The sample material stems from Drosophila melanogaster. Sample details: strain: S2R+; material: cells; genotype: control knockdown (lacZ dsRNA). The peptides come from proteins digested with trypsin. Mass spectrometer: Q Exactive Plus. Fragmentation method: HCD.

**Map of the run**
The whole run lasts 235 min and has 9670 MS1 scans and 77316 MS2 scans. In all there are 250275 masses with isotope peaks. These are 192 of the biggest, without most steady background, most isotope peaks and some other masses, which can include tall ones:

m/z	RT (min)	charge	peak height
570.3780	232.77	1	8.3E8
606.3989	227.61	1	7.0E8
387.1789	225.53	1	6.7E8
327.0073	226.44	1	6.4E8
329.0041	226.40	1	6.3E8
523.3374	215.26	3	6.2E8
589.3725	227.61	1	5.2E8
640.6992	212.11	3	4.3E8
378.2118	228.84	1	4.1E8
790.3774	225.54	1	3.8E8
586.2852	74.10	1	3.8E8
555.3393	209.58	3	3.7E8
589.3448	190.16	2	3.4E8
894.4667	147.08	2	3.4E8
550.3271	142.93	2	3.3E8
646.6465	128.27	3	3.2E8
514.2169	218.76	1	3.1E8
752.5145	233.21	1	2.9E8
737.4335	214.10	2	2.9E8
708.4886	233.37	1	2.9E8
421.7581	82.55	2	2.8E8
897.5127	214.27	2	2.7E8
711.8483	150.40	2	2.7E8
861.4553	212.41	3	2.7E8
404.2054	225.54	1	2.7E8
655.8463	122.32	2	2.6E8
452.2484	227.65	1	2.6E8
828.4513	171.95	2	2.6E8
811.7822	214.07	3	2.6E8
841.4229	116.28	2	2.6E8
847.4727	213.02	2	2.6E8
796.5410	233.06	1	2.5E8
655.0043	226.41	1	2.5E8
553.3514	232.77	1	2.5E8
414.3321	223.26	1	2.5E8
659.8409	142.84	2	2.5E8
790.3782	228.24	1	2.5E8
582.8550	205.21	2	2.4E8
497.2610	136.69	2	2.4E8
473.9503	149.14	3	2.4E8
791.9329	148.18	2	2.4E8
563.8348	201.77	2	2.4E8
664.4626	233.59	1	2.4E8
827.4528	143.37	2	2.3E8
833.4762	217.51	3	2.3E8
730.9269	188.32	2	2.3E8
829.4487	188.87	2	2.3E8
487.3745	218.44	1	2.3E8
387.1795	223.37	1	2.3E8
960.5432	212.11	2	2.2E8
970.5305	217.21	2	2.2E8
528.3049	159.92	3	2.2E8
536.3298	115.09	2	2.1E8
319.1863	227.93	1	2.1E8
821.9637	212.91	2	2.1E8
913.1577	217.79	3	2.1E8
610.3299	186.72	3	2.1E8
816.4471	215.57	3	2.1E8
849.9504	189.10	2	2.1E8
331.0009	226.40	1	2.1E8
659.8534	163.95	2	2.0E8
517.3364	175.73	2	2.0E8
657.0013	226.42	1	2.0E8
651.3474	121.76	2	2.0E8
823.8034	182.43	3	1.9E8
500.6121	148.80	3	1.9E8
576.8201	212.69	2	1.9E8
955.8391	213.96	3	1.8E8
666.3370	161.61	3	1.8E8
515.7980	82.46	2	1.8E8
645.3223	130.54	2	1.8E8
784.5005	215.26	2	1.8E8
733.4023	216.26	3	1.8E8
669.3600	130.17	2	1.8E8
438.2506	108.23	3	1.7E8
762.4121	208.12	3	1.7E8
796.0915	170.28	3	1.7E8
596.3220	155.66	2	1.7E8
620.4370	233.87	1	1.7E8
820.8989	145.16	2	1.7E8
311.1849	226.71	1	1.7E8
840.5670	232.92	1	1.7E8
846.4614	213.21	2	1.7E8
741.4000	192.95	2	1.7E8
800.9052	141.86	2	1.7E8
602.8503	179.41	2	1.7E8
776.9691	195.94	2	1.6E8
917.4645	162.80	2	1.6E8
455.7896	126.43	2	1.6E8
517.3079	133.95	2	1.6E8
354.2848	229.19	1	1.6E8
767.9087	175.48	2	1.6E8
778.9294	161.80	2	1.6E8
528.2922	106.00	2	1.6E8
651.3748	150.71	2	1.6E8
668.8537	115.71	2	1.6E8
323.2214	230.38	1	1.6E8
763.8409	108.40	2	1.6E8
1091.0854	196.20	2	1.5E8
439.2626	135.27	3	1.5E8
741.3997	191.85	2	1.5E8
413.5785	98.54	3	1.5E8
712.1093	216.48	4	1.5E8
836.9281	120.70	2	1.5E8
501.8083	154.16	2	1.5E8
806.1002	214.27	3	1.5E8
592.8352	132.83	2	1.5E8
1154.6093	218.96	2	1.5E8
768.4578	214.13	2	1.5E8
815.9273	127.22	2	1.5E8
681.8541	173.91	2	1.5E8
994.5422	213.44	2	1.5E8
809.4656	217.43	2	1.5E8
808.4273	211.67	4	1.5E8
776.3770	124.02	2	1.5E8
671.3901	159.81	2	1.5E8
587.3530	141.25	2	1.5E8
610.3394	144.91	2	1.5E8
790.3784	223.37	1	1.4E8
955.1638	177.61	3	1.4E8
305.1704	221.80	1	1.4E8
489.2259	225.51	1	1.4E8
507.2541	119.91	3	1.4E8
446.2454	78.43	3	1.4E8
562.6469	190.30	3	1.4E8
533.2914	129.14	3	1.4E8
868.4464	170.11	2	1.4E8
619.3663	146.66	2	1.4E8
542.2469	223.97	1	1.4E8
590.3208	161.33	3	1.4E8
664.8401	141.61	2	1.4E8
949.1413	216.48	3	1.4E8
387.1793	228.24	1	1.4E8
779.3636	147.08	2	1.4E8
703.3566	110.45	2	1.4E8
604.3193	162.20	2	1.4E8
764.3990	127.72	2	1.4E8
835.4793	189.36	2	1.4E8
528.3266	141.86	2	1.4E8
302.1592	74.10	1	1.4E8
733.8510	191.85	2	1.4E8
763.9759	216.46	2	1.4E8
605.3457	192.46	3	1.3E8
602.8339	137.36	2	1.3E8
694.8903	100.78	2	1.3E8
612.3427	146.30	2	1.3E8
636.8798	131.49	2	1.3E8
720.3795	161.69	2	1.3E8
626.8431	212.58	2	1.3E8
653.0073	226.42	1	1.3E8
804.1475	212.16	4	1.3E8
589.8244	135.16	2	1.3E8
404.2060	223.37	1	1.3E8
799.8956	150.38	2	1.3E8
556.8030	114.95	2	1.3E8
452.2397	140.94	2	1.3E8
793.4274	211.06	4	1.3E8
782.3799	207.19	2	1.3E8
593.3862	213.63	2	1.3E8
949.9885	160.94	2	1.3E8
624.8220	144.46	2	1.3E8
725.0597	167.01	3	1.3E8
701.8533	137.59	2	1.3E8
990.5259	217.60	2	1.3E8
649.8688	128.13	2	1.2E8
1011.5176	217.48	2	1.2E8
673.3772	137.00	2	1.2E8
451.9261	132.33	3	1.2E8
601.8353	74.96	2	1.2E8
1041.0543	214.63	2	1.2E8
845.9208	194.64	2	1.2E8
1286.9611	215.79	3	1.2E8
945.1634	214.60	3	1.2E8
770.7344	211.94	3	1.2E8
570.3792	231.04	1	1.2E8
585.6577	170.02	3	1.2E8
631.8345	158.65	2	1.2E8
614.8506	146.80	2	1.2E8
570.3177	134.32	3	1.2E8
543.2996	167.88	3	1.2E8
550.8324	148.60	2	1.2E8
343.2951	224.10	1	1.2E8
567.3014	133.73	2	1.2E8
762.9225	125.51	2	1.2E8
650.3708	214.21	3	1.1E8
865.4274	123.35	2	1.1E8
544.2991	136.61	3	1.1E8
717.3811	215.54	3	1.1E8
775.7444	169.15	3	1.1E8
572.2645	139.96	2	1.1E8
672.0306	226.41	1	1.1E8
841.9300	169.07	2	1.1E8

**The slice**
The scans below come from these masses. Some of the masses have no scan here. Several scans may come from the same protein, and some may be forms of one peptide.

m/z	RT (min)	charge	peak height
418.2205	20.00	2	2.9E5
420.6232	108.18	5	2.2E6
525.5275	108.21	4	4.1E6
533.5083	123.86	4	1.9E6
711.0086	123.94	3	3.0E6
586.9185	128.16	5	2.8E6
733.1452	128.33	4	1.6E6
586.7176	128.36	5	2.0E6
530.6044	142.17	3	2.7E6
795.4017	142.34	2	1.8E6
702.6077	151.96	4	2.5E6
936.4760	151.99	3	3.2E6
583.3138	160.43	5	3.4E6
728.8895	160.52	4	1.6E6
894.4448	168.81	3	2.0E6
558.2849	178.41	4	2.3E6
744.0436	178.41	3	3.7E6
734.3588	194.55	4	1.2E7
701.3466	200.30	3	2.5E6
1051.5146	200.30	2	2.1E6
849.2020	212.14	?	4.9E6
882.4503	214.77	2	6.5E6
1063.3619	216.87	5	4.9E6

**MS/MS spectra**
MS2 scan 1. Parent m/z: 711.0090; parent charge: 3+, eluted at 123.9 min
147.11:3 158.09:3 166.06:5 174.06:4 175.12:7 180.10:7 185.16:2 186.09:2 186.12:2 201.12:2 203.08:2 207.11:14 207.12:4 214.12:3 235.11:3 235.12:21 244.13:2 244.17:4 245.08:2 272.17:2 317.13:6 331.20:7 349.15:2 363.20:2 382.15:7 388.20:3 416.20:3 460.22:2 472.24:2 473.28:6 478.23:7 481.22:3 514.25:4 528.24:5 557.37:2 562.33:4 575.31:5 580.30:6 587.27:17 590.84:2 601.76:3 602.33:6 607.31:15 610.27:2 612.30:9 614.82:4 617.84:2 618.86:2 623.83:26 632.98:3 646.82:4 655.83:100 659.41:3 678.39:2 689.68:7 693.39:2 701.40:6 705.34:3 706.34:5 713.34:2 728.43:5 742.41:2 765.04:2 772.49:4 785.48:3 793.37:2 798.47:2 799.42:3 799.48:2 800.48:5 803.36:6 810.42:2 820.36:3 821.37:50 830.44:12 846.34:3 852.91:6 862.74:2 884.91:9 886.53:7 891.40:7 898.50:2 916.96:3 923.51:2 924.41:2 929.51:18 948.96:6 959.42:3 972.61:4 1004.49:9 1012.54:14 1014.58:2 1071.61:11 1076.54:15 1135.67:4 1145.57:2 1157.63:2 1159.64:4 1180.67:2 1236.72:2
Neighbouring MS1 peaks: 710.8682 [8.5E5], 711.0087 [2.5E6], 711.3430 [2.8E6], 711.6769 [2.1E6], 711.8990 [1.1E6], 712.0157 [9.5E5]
First choice: SFKDEVDPHM(ox)VEVEALNR
Estimated confidence: very strong, 99%
Matched peaks: {"y1-NH3": 158.09, "y1": 175.12, "a2": 207.11, "internal PH-CO": 207.12, "b2": 235.11, "internal PH": 235.12, "internal KD": 244.13, "internal DE": 245.08, "b3": 363.20, "internal PHM(ox)": 382.15, "b4-H2O": 460.22, "internal KDEV": 472.24, "y4": 473.28, "b4": 478.23, "internal PHM(ox)V": 481.22, "b9²⁺": 528.24, "y10-CH4SO²⁺": 575.31, "b10²⁺": 601.76, "y5": 602.33, "y10²⁺": 607.31, "internal PHM(ox)VE": 610.27, "y11-CH4SO²⁺": 623.83, "y16³⁺": 632.98, "y11-H2O²⁺": 646.82, "y11²⁺": 655.83, "prec-CH4SO³⁺": 689.68, "y6": 701.40, "prec-NH3³⁺": 705.34, "b6": 706.34, "y12²⁺": 713.34, "a7": 793.37, "b7-H2O": 803.36, "b7": 821.37, "y7": 830.44, "y15-CH4SO²⁺": 852.91, "y15²⁺": 884.91, "y16-CH4SO²⁺": 916.96, "y8": 929.51, "y16²⁺": 948.96, "y9-CH4SO": 1012.54, "y9": 1076.54}

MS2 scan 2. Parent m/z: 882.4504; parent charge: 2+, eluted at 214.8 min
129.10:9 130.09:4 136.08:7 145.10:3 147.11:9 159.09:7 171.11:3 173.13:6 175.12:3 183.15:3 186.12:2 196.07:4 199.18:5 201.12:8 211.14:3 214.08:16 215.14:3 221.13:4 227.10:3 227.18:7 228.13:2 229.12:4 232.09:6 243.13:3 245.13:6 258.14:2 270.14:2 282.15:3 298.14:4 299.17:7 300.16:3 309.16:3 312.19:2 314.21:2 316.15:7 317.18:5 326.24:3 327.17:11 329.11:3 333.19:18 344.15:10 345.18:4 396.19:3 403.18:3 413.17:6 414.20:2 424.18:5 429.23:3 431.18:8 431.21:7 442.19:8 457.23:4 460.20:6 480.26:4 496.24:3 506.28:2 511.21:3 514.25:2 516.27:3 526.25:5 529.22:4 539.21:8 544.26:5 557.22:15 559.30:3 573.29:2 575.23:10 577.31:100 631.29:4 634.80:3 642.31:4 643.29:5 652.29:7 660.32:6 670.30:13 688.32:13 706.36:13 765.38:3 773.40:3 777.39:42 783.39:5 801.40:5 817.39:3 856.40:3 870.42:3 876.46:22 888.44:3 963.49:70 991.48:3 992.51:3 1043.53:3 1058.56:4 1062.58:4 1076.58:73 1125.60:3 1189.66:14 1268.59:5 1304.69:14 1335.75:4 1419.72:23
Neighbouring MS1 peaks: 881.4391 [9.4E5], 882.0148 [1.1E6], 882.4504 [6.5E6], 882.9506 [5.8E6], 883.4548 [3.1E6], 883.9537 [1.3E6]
First choice: GSSLDDILSVAEPFWK
Estimated confidence: very strong, 99%
Matched peaks: {"y1-H2O": 129.10, "y1-NH3": 130.09, "y1": 147.11, "Imm-W": 159.09, "internal VA": 171.11, "internal SL-CO": 173.13, "internal IL-CO": 199.18, "internal SL": 201.12, "b3-H2O": 214.08, "internal EP": 227.10, "internal IL": 227.18, "internal LD": 229.12, "b3": 232.09, "internal PF": 245.13, "internal SVA": 258.14, "internal VAE-H2O": 282.15, "internal AEP": 298.14, "internal VAE": 300.16, "internal ILS": 314.21, "internal SLD": 316.15, "a4": 317.18, "b4-H2O": 327.17, "y2": 333.19, "internal LDD": 344.15, "b4": 345.18, "internal SSLD": 403.18, "internal DILS": 429.23, "internal SLDD": 431.18, "internal PFW": 431.21, "b5-H2O": 442.19, "internal LDDI": 457.23, "b5": 460.20, "y3": 480.26, "b6-H2O": 557.22, "y4-H2O": 559.30, "b6": 575.23, "y4": 577.31, "a7": 660.32, "b7-H2O": 670.30, "b7": 688.32, "y5": 706.36, "a8": 773.40, "y6": 777.39, "b8-H2O": 783.39, "b8": 801.40, "b9-H2O": 870.42, "y7": 876.46, "b9": 888.44, "y8": 963.49, "y9-H2O": 1058.56, "y9": 1076.58, "y10": 1189.66, "y11": 1304.69, "y12": 1419.72}

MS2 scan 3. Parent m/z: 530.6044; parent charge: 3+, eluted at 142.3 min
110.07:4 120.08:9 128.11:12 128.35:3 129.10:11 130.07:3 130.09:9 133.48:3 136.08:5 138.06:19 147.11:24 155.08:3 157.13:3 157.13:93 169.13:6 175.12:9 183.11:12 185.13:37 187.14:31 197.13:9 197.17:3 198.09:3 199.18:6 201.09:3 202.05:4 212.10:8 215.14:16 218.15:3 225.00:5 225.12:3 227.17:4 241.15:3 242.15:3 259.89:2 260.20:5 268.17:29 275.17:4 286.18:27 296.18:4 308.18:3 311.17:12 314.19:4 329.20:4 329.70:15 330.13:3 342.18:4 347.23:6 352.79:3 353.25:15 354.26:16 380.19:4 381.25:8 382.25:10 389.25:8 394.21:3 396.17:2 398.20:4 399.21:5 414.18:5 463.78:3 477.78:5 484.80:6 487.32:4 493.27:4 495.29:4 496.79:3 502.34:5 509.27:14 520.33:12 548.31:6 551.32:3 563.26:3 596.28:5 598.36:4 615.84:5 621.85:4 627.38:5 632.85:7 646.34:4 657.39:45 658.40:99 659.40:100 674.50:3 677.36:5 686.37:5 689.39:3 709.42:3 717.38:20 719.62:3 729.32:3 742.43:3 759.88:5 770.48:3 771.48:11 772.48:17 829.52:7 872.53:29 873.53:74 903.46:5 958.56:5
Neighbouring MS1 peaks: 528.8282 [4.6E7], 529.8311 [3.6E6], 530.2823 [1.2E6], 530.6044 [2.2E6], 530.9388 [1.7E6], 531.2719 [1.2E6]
First choice: AM(ox)EFHETLQNLLK
Estimated confidence: strong, 90%
Matched peaks: {"Imm-H": 110.07, "Imm-F": 120.08, "y1-H2O": 129.10, "y1-NH3": 130.09, "y1": 147.11, "b2-CH4SO": 155.08, "y3²⁺": 187.14, "y2": 260.20, "y4": 487.32, "prec-CH4SO³⁺": 509.27, "y9²⁺": 548.31, "y5-NH3": 598.36, "y10²⁺": 621.85, "y11-H2O²⁺": 677.36, "y11²⁺": 686.37, "y12²⁺": 759.88, "y7": 829.52, "y8": 958.56}

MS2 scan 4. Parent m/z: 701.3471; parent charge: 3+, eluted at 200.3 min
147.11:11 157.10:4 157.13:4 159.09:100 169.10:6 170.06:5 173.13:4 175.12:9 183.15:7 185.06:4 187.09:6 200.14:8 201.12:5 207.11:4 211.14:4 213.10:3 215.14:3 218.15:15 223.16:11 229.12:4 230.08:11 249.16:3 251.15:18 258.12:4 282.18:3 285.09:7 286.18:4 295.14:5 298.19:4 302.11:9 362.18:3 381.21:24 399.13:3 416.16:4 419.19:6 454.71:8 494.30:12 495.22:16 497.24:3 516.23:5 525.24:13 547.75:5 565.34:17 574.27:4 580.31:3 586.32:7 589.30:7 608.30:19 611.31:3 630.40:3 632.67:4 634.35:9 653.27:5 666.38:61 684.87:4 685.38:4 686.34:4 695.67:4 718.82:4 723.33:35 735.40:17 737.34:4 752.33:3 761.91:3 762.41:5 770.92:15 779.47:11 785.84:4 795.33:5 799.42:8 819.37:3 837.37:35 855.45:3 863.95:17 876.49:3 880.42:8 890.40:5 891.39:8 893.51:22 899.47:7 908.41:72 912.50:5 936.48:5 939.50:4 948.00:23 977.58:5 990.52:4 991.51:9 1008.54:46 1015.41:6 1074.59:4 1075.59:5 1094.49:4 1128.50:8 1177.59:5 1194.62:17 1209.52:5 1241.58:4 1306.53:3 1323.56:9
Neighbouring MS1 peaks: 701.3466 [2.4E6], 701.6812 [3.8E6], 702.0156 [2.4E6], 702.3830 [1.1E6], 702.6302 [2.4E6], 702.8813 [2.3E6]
First choice: HIEDLDNAWDNITALYAK
Estimated confidence: very strong, 99%
Matched peaks: {"y1": 147.11, "Imm-W": 159.09, "y2-H2O": 200.14, "y2-NH3": 201.12, "internal IT": 215.14, "y2": 218.15, "a2": 223.16, "internal DL": 229.12, "internal DN": 230.08, "b2": 251.15, "internal AW": 258.12, "internal ITA": 286.18, "internal WD": 302.11, "b3-H2O": 362.18, "y3": 381.21, "internal WDN": 416.16, "b7²⁺": 419.19, "b8²⁺": 454.71, "y4": 494.30, "b4": 495.22, "b9²⁺": 547.75, "y5": 565.34, "a5": 580.31, "y10-NH3²⁺": 589.30, "b5": 608.30, "b11-H2O²⁺": 653.27, "y6": 666.38, "prec-NH3³⁺": 695.67, "b12²⁺": 718.82, "b6": 723.33, "y7": 779.47, "b7-H2O": 819.37, "b7": 837.37, "y8-NH3": 876.49, "a8": 880.42, "b8-H2O": 890.40, "b8-NH3": 891.39, "y8": 893.51, "b8": 908.41, "y9-H2O": 990.52, "y9-NH3": 991.51, "y9": 1008.54, "b9": 1094.49, "y10-NH3": 1177.59, "y10": 1194.62, "b10": 1209.52, "b11-NH3": 1306.53, "b11": 1323.56}

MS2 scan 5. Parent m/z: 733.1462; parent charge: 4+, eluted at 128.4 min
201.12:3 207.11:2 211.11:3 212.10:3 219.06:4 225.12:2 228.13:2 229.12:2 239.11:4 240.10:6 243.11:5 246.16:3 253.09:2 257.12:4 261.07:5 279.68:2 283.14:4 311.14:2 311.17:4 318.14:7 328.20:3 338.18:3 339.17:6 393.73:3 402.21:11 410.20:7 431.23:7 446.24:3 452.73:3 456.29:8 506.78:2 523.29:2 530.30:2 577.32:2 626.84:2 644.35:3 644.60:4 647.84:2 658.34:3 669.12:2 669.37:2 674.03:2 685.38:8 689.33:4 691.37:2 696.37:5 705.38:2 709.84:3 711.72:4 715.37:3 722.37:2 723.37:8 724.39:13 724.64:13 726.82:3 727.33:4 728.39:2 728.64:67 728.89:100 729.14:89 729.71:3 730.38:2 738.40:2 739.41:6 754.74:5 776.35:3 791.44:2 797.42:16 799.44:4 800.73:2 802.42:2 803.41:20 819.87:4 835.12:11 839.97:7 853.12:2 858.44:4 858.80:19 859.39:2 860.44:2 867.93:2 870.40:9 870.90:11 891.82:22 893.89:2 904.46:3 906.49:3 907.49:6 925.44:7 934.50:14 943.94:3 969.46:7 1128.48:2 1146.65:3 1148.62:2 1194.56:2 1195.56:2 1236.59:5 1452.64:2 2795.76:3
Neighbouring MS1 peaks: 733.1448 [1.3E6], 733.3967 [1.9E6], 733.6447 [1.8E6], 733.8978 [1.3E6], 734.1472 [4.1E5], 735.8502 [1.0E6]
First choice: QQVALQEIRHEIDQTKPEVEQVRR
Estimated confidence: very strong, 99%
Matched peaks: {"internal ID-CO": 201.12, "internal QV": 228.13, "internal ID": 229.12, "b2-H2O": 239.11, "b2-NH3": 240.10, "b2": 257.12, "y4²⁺": 279.68, "a3": 328.20, "b3-H2O": 338.18, "b3-NH3": 339.17, "y6²⁺": 393.73, "b4-NH3": 410.20, "y8²⁺": 506.78, "b5-NH3": 523.29, "y21⁴⁺": 644.35, "y21⁴⁺ M+1": 644.60, "b11-NH3²⁺": 658.34, "y22⁴⁺": 669.12, "y22⁴⁺ M+1": 669.37, "y16³⁺": 674.03, "y11²⁺": 685.38, "y17³⁺": 711.72, "prec-H2O⁴⁺": 728.64, "prec-NH3⁴⁺": 728.89, "prec-NH3⁴⁺ M+1": 729.14, "y18³⁺": 754.74, "b7": 797.42, "y13²⁺": 799.44, "y20³⁺": 835.12, "y21³⁺": 858.80, "y22³⁺": 891.82, "y23³⁺": 934.50}

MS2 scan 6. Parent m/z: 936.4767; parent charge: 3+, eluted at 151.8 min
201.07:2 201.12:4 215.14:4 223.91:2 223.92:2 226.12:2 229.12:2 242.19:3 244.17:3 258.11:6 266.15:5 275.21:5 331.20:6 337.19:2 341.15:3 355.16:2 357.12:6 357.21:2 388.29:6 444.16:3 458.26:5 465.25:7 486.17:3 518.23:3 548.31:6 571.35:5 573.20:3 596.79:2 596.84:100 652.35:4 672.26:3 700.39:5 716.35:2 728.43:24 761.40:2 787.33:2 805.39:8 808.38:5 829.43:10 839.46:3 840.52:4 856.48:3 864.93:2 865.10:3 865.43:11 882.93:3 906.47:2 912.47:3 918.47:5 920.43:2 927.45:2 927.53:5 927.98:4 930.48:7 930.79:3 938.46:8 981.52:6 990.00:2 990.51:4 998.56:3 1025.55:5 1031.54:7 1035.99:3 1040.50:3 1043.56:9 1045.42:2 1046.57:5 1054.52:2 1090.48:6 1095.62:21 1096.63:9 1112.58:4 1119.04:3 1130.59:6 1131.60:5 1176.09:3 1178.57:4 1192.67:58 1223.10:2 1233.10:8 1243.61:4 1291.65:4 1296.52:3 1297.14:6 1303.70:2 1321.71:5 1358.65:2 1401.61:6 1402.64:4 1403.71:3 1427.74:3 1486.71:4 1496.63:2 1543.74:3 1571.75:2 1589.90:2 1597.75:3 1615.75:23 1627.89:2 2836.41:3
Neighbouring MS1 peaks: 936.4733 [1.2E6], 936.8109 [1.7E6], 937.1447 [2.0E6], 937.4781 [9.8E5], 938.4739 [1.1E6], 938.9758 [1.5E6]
First choice: TLKDLEETLSC(nem)QEPPAAQPQDIKK
Estimated confidence: very strong, 99%
Matched peaks: {"internal LS": 201.12, "b2": 215.14, "internal QP": 226.12, "internal DL": 229.12, "internal LK": 242.19, "internal QE": 258.11, "internal PPA": 266.15, "y2": 275.21, "internal PPAA": 337.19, "internal PQD": 341.15, "internal QEP": 355.16, "internal C(nem)Q": 357.12, "internal LKD": 357.21, "y3": 388.29, "internal SC(nem)Q": 444.16, "b4": 458.26, "internal PPAAQ": 465.25, "internal C(nem)QE": 486.17, "y10²⁺": 548.31, "b5": 571.35, "internal SC(nem)QE": 573.20, "y11²⁺": 596.84, "y12-H2O²⁺": 652.35, "b6": 700.39, "y6": 728.43, "b13²⁺": 808.38, "b7": 829.43, "y7-NH3": 839.46, "y7": 856.48, "y22³⁺": 865.10, "y15²⁺": 882.93, "b8-H2O": 912.47, "y8": 927.53, "b8": 930.48, "prec-NH3³⁺": 930.79, "y17²⁺": 990.00, "y17²⁺ M+1": 990.51, "y9": 998.56, "b9-H2O": 1025.55, "b18²⁺": 1040.50, "b9": 1043.56, "y18²⁺": 1054.52, "y10": 1095.62, "b10-H2O": 1112.58, "y19²⁺": 1119.04, "b10": 1130.59, "y11": 1192.67, "y21²⁺": 1233.10, "y22²⁺": 1297.14, "y12-H2O": 1303.70, "y12": 1321.71, "b11": 1358.65, "b12": 1486.71, "b13-H2O": 1597.75, "b13": 1615.75}

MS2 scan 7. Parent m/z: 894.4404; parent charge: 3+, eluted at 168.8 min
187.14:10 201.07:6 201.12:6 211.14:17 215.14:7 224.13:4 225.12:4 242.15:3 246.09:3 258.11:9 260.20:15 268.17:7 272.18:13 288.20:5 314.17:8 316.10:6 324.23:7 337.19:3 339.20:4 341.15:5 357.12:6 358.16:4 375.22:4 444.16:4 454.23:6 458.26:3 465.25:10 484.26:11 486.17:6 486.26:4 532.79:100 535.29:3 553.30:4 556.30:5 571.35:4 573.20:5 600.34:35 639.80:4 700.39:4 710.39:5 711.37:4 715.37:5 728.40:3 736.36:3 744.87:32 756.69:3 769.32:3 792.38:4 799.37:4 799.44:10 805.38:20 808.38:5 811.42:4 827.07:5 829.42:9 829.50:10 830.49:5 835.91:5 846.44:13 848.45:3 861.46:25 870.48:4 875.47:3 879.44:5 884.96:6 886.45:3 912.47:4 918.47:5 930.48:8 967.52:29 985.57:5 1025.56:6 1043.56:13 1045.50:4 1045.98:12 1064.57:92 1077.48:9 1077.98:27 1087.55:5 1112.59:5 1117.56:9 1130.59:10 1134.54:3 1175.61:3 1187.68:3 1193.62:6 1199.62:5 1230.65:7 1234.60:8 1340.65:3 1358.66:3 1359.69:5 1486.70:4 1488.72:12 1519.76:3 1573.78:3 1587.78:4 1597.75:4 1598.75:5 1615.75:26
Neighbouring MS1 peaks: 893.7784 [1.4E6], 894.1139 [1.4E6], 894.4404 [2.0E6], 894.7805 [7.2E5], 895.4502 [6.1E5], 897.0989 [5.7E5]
First choice: TLKDLEETLSC(nem)QEPPAAQPQDIK via the M+2 peak
Estimated confidence: strong, 90%
Matched peaks: {"a2": 187.14, "internal LS": 201.12, "b2": 215.14, "internal QE": 258.11, "y2": 260.20, "internal SC(nem)": 316.10, "internal PPAA": 337.19, "internal PQD": 341.15, "internal C(nem)Q": 357.12, "internal DLE": 358.16, "y3": 375.22, "internal SC(nem)Q": 444.16, "internal PQDI": 454.23, "b4": 458.26, "internal PPAAQ": 465.25, "y9²⁺": 484.26, "internal C(nem)QE": 486.17, "y4-NH3": 486.26, "y10²⁺": 532.79, "b5": 571.35, "internal SC(nem)QE": 573.20, "y5": 600.34, "b6": 700.39, "y6-H2O": 710.39, "y6-NH3": 711.37, "y6": 728.40, "b13-H2O²⁺": 799.37, "y7": 799.44, "b13²⁺": 808.38, "b7-H2O": 811.42, "y8": 870.48, "b8-H2O": 912.47, "b8": 930.48, "y9": 967.52, "b9-H2O": 1025.56, "b9": 1043.56, "y18-H2O²⁺": 1045.98, "y10": 1064.57, "b10-H2O": 1112.59, "b10": 1130.59, "y11-H2O": 1175.61, "y11": 1193.62, "b11-H2O": 1340.65, "b11": 1358.66, "b12": 1486.70, "b13-H2O": 1597.75, "b13-H2O M+1": 1598.75, "b13": 1615.75}

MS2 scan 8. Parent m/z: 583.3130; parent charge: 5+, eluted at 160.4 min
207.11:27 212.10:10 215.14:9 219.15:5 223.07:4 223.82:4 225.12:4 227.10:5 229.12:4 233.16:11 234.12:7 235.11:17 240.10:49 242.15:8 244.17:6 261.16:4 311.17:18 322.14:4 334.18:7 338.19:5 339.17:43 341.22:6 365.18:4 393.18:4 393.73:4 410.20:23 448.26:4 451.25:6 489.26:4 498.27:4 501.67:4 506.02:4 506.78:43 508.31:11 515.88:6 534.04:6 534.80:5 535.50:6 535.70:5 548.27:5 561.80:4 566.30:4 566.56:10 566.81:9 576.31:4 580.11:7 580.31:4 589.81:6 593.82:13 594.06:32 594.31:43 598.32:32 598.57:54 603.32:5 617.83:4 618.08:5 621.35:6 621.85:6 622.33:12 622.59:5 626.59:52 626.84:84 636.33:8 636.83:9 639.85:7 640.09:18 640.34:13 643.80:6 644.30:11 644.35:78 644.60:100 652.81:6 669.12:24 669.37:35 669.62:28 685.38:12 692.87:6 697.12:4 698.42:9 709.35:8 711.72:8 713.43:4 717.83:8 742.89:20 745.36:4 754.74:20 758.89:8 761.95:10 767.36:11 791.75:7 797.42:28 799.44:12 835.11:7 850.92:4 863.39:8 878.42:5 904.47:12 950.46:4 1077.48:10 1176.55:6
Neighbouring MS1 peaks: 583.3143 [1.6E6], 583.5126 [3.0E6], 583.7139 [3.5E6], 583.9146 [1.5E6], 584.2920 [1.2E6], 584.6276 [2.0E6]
Compared with scan 5, this peptide measures about 17.03 Da lighter. Shared peaks include scan 5's y6²⁺, y8²⁺, y11²⁺, y13²⁺, y17³⁺, y18³⁺ and y20³⁺. Shifted by that mass: scan 5's b2 to 240.10.
First choice: (pyro)-QQVALQEIRHEIDQTKPEVEQVRR
Estimated confidence: very strong, 99%
Matched peaks: {"a2": 212.10, "b2-NH3": 223.07, "b2": 240.10, "a3": 311.17, "b3-NH3": 322.14, "y8³⁺": 338.19, "b3": 339.17, "b4-NH3": 393.18, "y6²⁺": 393.73, "b4": 410.20, "y8-NH3²⁺": 498.27, "y8²⁺": 506.78, "y22⁵⁺": 535.50, "y22⁵⁺ M+1": 535.70, "y14³⁺": 576.31, "b10²⁺": 593.82, "y10²⁺": 621.35, "y10²⁺ M+1": 621.85, "y11²⁺": 685.38, "y17³⁺": 711.72, "y12²⁺": 742.89, "y18³⁺": 754.74, "y19³⁺": 797.42, "y13²⁺": 799.44, "y20³⁺": 835.11}
Probably mixed in: SFVLQVDVDTEFHSK (3+, m/z 584.29): b2 235.11, b3 334.18, y7 863.39, y9 1077.48, y10 1176.55

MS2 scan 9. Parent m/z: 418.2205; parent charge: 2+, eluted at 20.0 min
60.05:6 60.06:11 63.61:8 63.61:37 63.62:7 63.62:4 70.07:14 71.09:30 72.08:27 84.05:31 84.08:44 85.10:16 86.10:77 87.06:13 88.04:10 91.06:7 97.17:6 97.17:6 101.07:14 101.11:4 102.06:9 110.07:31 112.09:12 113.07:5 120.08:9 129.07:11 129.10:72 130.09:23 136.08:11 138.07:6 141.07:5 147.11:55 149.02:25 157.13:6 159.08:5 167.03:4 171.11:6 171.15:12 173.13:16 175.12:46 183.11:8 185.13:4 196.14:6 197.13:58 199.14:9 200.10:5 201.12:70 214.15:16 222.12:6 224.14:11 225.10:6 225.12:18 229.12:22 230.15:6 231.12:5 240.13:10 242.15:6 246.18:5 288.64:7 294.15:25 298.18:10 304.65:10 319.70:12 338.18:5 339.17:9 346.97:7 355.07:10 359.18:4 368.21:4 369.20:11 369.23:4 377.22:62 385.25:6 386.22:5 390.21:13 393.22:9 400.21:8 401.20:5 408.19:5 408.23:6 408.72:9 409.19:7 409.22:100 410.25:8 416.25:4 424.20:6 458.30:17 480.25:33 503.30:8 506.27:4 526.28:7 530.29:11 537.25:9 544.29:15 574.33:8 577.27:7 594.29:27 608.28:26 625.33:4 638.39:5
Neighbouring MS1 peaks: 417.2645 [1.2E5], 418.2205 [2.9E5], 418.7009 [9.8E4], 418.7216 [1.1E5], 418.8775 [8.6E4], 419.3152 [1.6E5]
First choice: QLNSVM(ox)K
Estimated confidence: very strong, 99%
Matched peaks: {"Imm-S": 60.05, "Imm-V": 72.08, "Imm-Q-NH3": 84.05, "Imm-K-NH3": 84.08, "Imm-L/I": 86.10, "Imm-N": 87.06, "a1": 101.07, "Imm-K": 101.11, "y1-H2O": 129.10, "y1-NH3": 130.09, "y1": 147.11, "a2": 214.15, "b2-H2O": 224.14, "b2-NH3": 225.12, "y2-CH4SO": 230.15, "b2": 242.15, "y5-H2O²⁺": 288.64, "y2": 294.15, "b3-H2O": 338.18, "b3-NH3": 339.17, "prec-CH4SO²⁺": 386.22, "y3": 393.22, "prec-H2O²⁺": 409.22, "y4-CH4SO": 416.25, "y4": 480.25, "y5-CH4SO": 530.29, "y5-NH3": 577.27, "y5": 594.29, "b6-CH4SO": 625.33}

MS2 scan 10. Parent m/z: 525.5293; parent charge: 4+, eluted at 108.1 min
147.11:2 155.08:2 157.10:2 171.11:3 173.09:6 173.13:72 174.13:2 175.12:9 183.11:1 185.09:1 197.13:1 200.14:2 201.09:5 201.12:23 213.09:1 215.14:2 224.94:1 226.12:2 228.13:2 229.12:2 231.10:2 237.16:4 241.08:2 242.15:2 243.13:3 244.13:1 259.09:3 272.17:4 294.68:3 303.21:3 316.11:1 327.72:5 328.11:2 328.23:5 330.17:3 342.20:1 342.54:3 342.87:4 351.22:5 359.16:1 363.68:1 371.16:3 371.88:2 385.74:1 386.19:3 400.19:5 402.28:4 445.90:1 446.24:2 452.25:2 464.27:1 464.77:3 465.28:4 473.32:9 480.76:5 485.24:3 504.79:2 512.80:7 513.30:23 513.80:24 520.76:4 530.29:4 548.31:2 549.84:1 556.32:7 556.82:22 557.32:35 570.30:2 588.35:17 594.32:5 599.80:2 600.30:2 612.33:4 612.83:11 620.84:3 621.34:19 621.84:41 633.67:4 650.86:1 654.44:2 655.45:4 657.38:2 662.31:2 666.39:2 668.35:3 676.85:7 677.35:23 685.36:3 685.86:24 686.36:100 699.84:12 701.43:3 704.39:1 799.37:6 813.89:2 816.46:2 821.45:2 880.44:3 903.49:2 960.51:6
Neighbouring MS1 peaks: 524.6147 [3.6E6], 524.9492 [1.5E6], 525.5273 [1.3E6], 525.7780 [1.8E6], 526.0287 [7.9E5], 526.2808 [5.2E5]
First choice: AEDKFAHLGAVGSDIDAVKR
Estimated confidence: very strong, 99%
Matched peaks: {"a2": 173.09, "y1": 175.12, "b2": 201.09, "internal VGS-H2O": 226.12, "internal GAV": 228.13, "y4²⁺": 237.16, "internal LGA": 242.15, "internal VGS": 244.13, "y5²⁺": 294.68, "y2": 303.21, "b3": 316.11, "y6²⁺": 351.22, "internal VGSD": 359.16, "b7²⁺": 400.19, "y3": 402.28, "y8²⁺": 452.25, "y4": 473.32, "y9²⁺": 480.76, "b9²⁺": 485.24, "b10²⁺": 520.76, "y10²⁺": 530.29, "b11²⁺": 570.30, "y5": 588.35, "y12²⁺": 594.32, "y18³⁺": 633.67, "y13²⁺": 650.86, "b6": 662.31, "b14²⁺": 699.84, "y6": 701.43, "b7": 799.37, "b16²⁺": 813.89, "y7": 816.46, "y8": 903.49, "y9": 960.51}

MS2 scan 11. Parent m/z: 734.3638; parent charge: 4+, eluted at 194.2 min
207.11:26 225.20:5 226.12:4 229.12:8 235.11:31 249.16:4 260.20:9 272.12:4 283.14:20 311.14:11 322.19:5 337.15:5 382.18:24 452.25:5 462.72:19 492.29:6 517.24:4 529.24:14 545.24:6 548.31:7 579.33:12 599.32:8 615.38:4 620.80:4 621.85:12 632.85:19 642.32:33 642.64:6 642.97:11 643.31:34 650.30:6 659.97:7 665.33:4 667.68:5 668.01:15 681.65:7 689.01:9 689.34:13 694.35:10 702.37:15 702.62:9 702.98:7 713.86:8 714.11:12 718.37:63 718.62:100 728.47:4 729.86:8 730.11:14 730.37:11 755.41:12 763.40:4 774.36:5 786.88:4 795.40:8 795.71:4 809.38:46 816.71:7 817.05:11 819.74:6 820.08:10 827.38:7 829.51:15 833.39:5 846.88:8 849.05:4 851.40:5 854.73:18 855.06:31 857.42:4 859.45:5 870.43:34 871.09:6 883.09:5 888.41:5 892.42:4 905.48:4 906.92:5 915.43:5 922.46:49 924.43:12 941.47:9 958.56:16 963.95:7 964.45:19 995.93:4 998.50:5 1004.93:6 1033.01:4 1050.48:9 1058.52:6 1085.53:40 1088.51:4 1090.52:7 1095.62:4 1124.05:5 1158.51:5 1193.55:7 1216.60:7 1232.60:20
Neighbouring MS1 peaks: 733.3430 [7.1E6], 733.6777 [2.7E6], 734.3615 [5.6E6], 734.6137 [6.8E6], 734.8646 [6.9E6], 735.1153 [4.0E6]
Against scan 3, the neutral mass is about 1344.63 Da heavier. Shared peaks include that scan's y2, y7, y8, y9²⁺ and y10²⁺. Shifted by that mass, divided by the ion's charge: that scan's y3²⁺ to 859.45 (y14²⁺ here).
First choice: REENLIDAM(ox)EKAM(ox)EFHETLQNLLK
Estimated confidence: very strong, 99%
Matched peaks: {"y2": 260.20, "b4": 529.24, "y9²⁺": 548.31, "y5": 615.38, "y10²⁺": 621.85, "b5": 642.32, "y16³⁺": 665.33, "y17³⁺": 689.01, "y17³⁺ M+1": 689.34, "prec-CH4SO⁴⁺": 718.37, "prec-CH4SO⁴⁺ M+1": 718.62, "y6": 728.47, "prec-H2O⁴⁺": 729.86, "prec-NH3⁴⁺": 730.11, "prec-NH3⁴⁺ M+1": 730.37, "b6": 755.41, "y13-CH4SO²⁺": 763.40, "y13²⁺": 795.40, "b20³⁺": 816.71, "b20³⁺ M+1": 817.05, "y7": 829.51, "b14²⁺": 846.88, "b21³⁺": 854.73, "b21³⁺ M+1": 855.06, "y14²⁺": 859.45, "b7": 870.43, "b22³⁺": 892.42, "b8": 941.47, "y8": 958.56, "y17²⁺": 1033.01, "y18-CH4SO²⁺": 1058.52, "b9": 1088.51, "y18²⁺": 1090.52, "y9": 1095.62}
Probably mixed in: AYFYLDDSGIFR (2+, m/z 733.85): b2 235.11, y2 322.19, b3 382.18, y4 492.29, b4 545.24, y5 579.33, y6 694.35, y7 809.38, y8 922.46, y9 1085.53, y10 1232.60

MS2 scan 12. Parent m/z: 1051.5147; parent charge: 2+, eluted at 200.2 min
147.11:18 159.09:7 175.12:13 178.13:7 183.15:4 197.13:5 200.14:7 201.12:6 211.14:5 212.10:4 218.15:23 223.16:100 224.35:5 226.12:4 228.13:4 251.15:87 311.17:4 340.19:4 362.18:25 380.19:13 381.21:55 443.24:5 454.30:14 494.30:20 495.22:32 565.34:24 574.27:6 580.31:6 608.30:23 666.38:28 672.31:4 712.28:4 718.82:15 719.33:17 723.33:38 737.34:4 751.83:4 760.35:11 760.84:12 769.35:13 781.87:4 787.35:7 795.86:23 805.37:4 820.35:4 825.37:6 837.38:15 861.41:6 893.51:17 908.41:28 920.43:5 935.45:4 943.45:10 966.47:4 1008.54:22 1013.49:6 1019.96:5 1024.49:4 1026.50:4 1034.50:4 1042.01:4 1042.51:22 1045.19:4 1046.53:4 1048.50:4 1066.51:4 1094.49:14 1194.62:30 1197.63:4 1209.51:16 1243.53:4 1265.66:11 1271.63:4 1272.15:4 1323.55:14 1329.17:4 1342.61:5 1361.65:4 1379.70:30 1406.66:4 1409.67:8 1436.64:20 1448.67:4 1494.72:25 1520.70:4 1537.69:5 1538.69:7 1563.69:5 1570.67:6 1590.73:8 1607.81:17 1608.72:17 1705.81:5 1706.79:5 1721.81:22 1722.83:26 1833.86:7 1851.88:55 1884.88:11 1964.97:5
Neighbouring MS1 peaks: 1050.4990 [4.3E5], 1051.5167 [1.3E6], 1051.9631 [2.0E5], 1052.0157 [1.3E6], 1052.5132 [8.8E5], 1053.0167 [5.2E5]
The same neutral mass as scan 4, in a different charge state and at about the same time. The peaks in common include that scan's y2, y3, y4, y5, y6, y8, y9 and y10.
First choice: HIEDLDNAWDNITALYAK
Estimated confidence: very strong, 99%
Matched peaks: {"y1": 147.11, "Imm-W": 159.09, "y2-H2O": 200.14, "y2-NH3": 201.12, "y2": 218.15, "a2": 223.16, "internal NI": 228.13, "b2": 251.15, "b3-H2O": 362.18, "b3": 380.19, "y3": 381.21, "y4": 494.30, "b4": 495.22, "y5": 565.34, "a5": 580.31, "b5": 608.30, "y6": 666.38, "b12²⁺": 718.82, "b12²⁺ M+1": 719.33, "b6": 723.33, "b13-H2O²⁺": 760.35, "b13-NH3²⁺": 760.84, "b13²⁺": 769.35, "b14-H2O²⁺": 795.86, "b7-NH3": 820.35, "b7": 837.38, "b15²⁺": 861.41, "y8": 893.51, "b8": 908.41, "y9": 1008.54, "prec-H2O²⁺": 1042.51, "b9": 1094.49, "y10": 1194.62, "b10": 1209.51, "y11": 1265.66, "b11": 1323.55, "y12": 1379.70, "b12": 1436.64, "y13": 1494.72, "b13": 1537.69, "b13 M+1": 1538.69, "b14-H2O": 1590.73, "y14": 1607.81, "b14": 1608.72, "y15-NH3": 1705.81, "b15": 1721.81, "y15": 1722.83, "y16-H2O": 1833.86, "y16": 1851.88, "b16": 1884.88, "y17": 1964.97}

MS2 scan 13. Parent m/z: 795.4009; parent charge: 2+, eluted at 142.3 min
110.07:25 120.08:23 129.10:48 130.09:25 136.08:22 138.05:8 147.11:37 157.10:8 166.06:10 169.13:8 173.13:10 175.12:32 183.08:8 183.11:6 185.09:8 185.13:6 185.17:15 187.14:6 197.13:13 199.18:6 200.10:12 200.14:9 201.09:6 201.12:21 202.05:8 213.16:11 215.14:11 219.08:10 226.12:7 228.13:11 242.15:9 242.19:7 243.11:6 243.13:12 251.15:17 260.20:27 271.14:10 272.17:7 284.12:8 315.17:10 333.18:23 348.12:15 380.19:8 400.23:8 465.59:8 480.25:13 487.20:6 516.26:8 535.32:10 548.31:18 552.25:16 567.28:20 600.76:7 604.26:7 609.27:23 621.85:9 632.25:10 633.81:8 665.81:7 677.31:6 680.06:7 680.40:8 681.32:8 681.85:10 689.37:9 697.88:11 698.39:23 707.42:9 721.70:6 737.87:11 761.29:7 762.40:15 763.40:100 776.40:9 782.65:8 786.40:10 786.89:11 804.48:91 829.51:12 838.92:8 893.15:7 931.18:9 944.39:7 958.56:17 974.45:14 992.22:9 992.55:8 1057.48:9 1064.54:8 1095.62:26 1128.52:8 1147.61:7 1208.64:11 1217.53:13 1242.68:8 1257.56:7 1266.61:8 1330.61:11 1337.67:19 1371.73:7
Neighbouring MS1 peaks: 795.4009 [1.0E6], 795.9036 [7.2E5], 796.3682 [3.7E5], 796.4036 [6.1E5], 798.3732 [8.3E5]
Same neutral mass as scan 3, at another charge and at about the same time. Shared peaks include scan 3's y1, y2, y7, y8, y9²⁺ and y10²⁺.
First choice: AM(ox)EFHETLQNLLK
Estimated confidence: very strong, 99%
Matched peaks: {"Imm-H": 110.07, "Imm-F": 120.08, "y1-H2O": 129.10, "y1-NH3": 130.09, "y1": 147.11, "b2": 219.08, "y2-H2O": 242.19, "y2": 260.20, "b3-CH4SO": 284.12, "b3": 348.12, "y9²⁺": 548.31, "b9²⁺": 552.25, "b10-NH3²⁺": 600.76, "a5": 604.26, "b10²⁺": 609.27, "y10²⁺": 621.85, "b5": 632.25, "b11²⁺": 665.81, "b6": 761.29, "prec-CH4SO²⁺": 763.40, "prec-H2O²⁺": 786.40, "prec-NH3²⁺": 786.89, "y7": 829.51, "y8": 958.56, "y9": 1095.62, "b10": 1217.53, "y10": 1242.68, "b11-CH4SO": 1266.61, "b11": 1330.61, "y11": 1371.73}

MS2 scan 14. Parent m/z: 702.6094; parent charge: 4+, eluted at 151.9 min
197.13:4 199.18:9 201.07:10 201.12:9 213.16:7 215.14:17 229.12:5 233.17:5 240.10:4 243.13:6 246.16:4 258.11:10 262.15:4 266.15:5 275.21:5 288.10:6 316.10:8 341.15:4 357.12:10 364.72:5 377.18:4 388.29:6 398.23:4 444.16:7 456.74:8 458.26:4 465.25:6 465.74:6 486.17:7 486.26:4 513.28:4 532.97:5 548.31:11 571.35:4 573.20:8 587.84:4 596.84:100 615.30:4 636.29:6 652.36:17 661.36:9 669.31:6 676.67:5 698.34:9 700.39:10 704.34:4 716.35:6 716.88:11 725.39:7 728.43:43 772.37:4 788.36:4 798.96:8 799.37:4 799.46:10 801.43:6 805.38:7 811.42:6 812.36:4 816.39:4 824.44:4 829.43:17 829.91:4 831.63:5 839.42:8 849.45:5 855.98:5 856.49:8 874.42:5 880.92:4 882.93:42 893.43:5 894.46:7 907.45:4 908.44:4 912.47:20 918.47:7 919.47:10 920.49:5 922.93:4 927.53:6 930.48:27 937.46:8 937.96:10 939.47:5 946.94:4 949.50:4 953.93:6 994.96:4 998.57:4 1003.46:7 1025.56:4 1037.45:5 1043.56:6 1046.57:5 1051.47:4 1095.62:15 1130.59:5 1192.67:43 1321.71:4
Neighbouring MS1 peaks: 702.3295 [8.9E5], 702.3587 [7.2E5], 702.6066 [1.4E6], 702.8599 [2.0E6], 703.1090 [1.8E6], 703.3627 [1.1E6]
Same neutral mass as scan 6, in a different charge state and at about the same time. Recurring here: scan 6's y8, y9, y10, y10²⁺, y11, y11²⁺, y12 and y15²⁺.
First choice: TLKDLEETLSC(nem)QEPPAAQPQDIKK
Estimated confidence: very strong, 99%
Matched peaks: {"b2-H2O": 197.13, "internal LS": 201.12, "b2": 215.14, "internal DL": 229.12, "internal QE-H2O": 240.10, "internal LE": 243.13, "internal QE": 258.11, "internal PPA": 266.15, "y2": 275.21, "internal SC(nem)-CO": 288.10, "internal SC(nem)": 316.10, "internal PQD": 341.15, "internal C(nem)Q": 357.12, "y6²⁺": 364.72, "y3": 388.29, "y11³⁺": 398.23, "internal SC(nem)Q": 444.16, "b8-H2O²⁺": 456.74, "b4": 458.26, "internal PPAAQ": 465.25, "b8²⁺": 465.74, "internal C(nem)QE": 486.17, "internal KDLE": 486.26, "b9-H2O²⁺": 513.28, "y10²⁺": 548.31, "b5": 571.35, "internal SC(nem)QE": 573.20, "y11-H2O²⁺": 587.84, "y11²⁺": 596.84, "y12-H2O²⁺": 652.36, "y12²⁺": 661.36, "b6": 700.39, "y13-NH3²⁺": 716.88, "y13²⁺": 725.39, "y6": 728.43, "b13-H2O²⁺": 799.37, "b7-H2O": 811.42, "b7": 829.43, "y14²⁺": 839.42, "y7": 856.49, "y15-NH3²⁺": 874.42, "y15²⁺": 882.93, "b8-H2O": 912.47, "y8": 927.53, "b8": 930.48, "y16²⁺": 939.47, "y9": 998.57, "b9-H2O": 1025.56, "b9": 1043.56, "y10": 1095.62, "b10": 1130.59, "y11": 1192.67, "y12": 1321.71}

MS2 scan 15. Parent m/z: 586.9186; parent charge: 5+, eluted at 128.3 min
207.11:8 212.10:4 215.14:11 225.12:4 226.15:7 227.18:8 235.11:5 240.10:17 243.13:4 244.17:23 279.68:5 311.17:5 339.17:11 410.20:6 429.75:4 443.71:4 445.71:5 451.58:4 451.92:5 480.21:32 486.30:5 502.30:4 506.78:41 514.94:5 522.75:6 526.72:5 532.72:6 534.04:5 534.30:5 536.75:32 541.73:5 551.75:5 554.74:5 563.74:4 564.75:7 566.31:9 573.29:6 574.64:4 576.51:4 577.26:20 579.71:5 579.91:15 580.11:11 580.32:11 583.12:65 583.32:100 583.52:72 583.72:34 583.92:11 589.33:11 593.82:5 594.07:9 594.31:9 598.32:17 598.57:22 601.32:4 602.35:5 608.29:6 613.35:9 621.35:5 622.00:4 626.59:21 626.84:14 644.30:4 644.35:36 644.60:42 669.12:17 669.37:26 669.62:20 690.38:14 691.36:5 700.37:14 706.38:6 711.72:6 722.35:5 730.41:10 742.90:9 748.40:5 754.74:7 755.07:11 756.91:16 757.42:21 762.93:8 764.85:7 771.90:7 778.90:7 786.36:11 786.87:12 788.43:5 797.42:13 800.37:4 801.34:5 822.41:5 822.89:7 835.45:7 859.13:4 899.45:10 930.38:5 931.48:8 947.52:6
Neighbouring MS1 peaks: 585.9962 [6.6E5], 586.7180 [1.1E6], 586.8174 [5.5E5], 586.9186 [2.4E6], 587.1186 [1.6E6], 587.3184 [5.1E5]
First choice: QQVALQEIRHEIDQTKPEVEQVRR via the M+1 peak
Estimated confidence: strong, 85%
Other contenders: anything else [very weak, 15%]
Matched peaks: {"b2-NH3": 240.10, "y4²⁺": 279.68, "b3-NH3": 339.17, "b4-NH3": 410.20, "y8²⁺": 506.78, "prec-H2O⁵⁺": 583.12, "prec-NH3⁵⁺": 583.32, "prec-NH3⁵⁺ M+1": 583.52, "prec-NH3⁵⁺ M+2": 583.72, "prec-NH3⁵⁺ M+3": 583.92, "b10-NH3²⁺": 593.82, "b10-NH3²⁺ M+1": 594.31, "y10²⁺": 621.35, "y15³⁺": 622.00, "y17³⁺": 711.72, "y12²⁺": 742.90, "b19³⁺": 748.40, "y18³⁺": 754.74, "y18³⁺ M+1": 755.07, "b13-H2O²⁺": 771.90, "b7": 797.42}

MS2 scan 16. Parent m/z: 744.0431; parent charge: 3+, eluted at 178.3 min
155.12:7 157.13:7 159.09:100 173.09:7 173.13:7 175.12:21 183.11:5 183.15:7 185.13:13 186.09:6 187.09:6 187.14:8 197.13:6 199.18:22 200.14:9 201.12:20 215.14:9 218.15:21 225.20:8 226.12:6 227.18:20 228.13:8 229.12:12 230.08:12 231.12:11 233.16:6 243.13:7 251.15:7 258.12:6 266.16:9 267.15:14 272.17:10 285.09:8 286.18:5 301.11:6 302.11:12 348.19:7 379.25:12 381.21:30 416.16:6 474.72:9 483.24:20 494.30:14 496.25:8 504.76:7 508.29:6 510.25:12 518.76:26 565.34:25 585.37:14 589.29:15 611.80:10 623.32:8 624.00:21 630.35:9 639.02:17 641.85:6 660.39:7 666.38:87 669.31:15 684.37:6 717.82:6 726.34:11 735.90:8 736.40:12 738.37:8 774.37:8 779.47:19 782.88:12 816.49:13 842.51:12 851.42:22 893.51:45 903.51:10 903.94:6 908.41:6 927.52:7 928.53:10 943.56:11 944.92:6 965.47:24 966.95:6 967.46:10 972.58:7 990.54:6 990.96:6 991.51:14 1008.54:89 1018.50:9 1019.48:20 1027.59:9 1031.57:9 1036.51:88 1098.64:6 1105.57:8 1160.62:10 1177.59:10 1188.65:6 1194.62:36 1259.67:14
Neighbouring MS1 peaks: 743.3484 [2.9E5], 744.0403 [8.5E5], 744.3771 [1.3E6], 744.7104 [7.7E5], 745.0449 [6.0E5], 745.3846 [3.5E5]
Against scan 4, this peptide measures about 128.09 Da heavier. The peaks in common include scan 4's y3, y4, y5, y6, y7, y8, y9 and y10. Moved by the same mass: that scan's b2 to 379.25 (b3 here), b4 to 623.32 (b5 here), b5 to 736.40 (b6 here), b6 to 851.42 (b7 here), b7 to 965.47 (b8 here).
First choice: KHIEDLDNAWDNITALYAK
Estimated confidence: very strong, 99%
Matched peaks: {"internal AL-CO": 157.13, "Imm-W": 159.09, "internal TA": 173.09, "internal AL": 185.13, "internal NA": 186.09, "internal IT-CO": 187.14, "internal IT-H2O": 197.13, "y2-H2O": 200.14, "y2-NH3": 201.12, "internal IT": 215.14, "y2": 218.15, "internal NI": 228.13, "internal DL": 229.12, "internal DN": 230.08, "internal IE": 243.13, "internal HI": 251.15, "internal AW": 258.12, "b2": 266.16, "internal ITA": 286.18, "internal DNA": 301.11, "internal WD": 302.11, "b3": 379.25, "y3": 381.21, "internal WDN": 416.16, "b8-NH3²⁺": 474.72, "b8²⁺": 483.24, "y4": 494.30, "b4": 508.29, "b9-NH3²⁺": 510.25, "b9²⁺": 518.76, "y5": 565.34, "b10²⁺": 611.80, "b5": 623.32, "y6": 666.38, "b11²⁺": 669.31, "b12-NH3²⁺": 717.82, "b12²⁺": 726.34, "b6": 736.40, "prec-NH3³⁺": 738.37, "b13-NH3²⁺": 774.37, "y7": 779.47, "b13²⁺": 782.88, "b7": 851.42, "y8": 893.51, "b8": 965.47, "y9-NH3": 991.51, "y9": 1008.54, "b9-H2O": 1018.50, "b9-NH3": 1019.48, "b9": 1036.51, "y10-NH3": 1177.59, "y10": 1194.62}

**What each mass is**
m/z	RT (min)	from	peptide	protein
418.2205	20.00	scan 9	QLNSVM(ox)K	shot
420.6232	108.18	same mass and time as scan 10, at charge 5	AEDKFAHLGAVGSDIDAVKR	shot
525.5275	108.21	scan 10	AEDKFAHLGAVGSDIDAVKR	shot
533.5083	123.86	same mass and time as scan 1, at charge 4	SFKDEVDPHM(ox)VEVEALNR	shot
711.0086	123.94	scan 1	SFKDEVDPHM(ox)VEVEALNR	shot
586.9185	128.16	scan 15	QQVALQEIRHEIDQTKPEVEQVRR via the M+1 peak	shot
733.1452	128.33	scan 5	QQVALQEIRHEIDQTKPEVEQVRR	shot
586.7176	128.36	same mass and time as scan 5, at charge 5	QQVALQEIRHEIDQTKPEVEQVRR	shot
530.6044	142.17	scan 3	AM(ox)EFHETLQNLLK	shot
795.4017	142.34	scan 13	AM(ox)EFHETLQNLLK	shot
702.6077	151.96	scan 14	TLKDLEETLSC(nem)QEPPAAQPQDIKK	shot
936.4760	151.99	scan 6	TLKDLEETLSC(nem)QEPPAAQPQDIKK	shot
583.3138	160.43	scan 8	(pyro)-QQVALQEIRHEIDQTKPEVEQVRR	shot
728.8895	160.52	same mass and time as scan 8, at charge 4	(pyro)-QQVALQEIRHEIDQTKPEVEQVRR	shot
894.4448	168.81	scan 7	TLKDLEETLSC(nem)QEPPAAQPQDIK via the M+2 peak	shot
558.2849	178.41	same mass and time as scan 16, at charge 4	KHIEDLDNAWDNITALYAK	shot
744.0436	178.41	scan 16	KHIEDLDNAWDNITALYAK	shot
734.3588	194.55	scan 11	REENLIDAM(ox)EKAM(ox)EFHETLQNLLK	shot
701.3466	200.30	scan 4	HIEDLDNAWDNITALYAK	shot
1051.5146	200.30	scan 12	HIEDLDNAWDNITALYAK	shot
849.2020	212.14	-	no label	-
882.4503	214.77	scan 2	GSSLDDILSVAEPFWK	shot
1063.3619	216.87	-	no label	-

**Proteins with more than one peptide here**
- Scans 1, 2, 3, 4, 5, 6, 7, 8, 9, 10, 11, 12, 13, 14, 15 and 16: 11 peptides of Short stop, isoform H (shot, A1Z9J3). These scans cover residues 7301-7371, 7390-7432, 7437-7456 and 7463-7480 of its 8805 residues.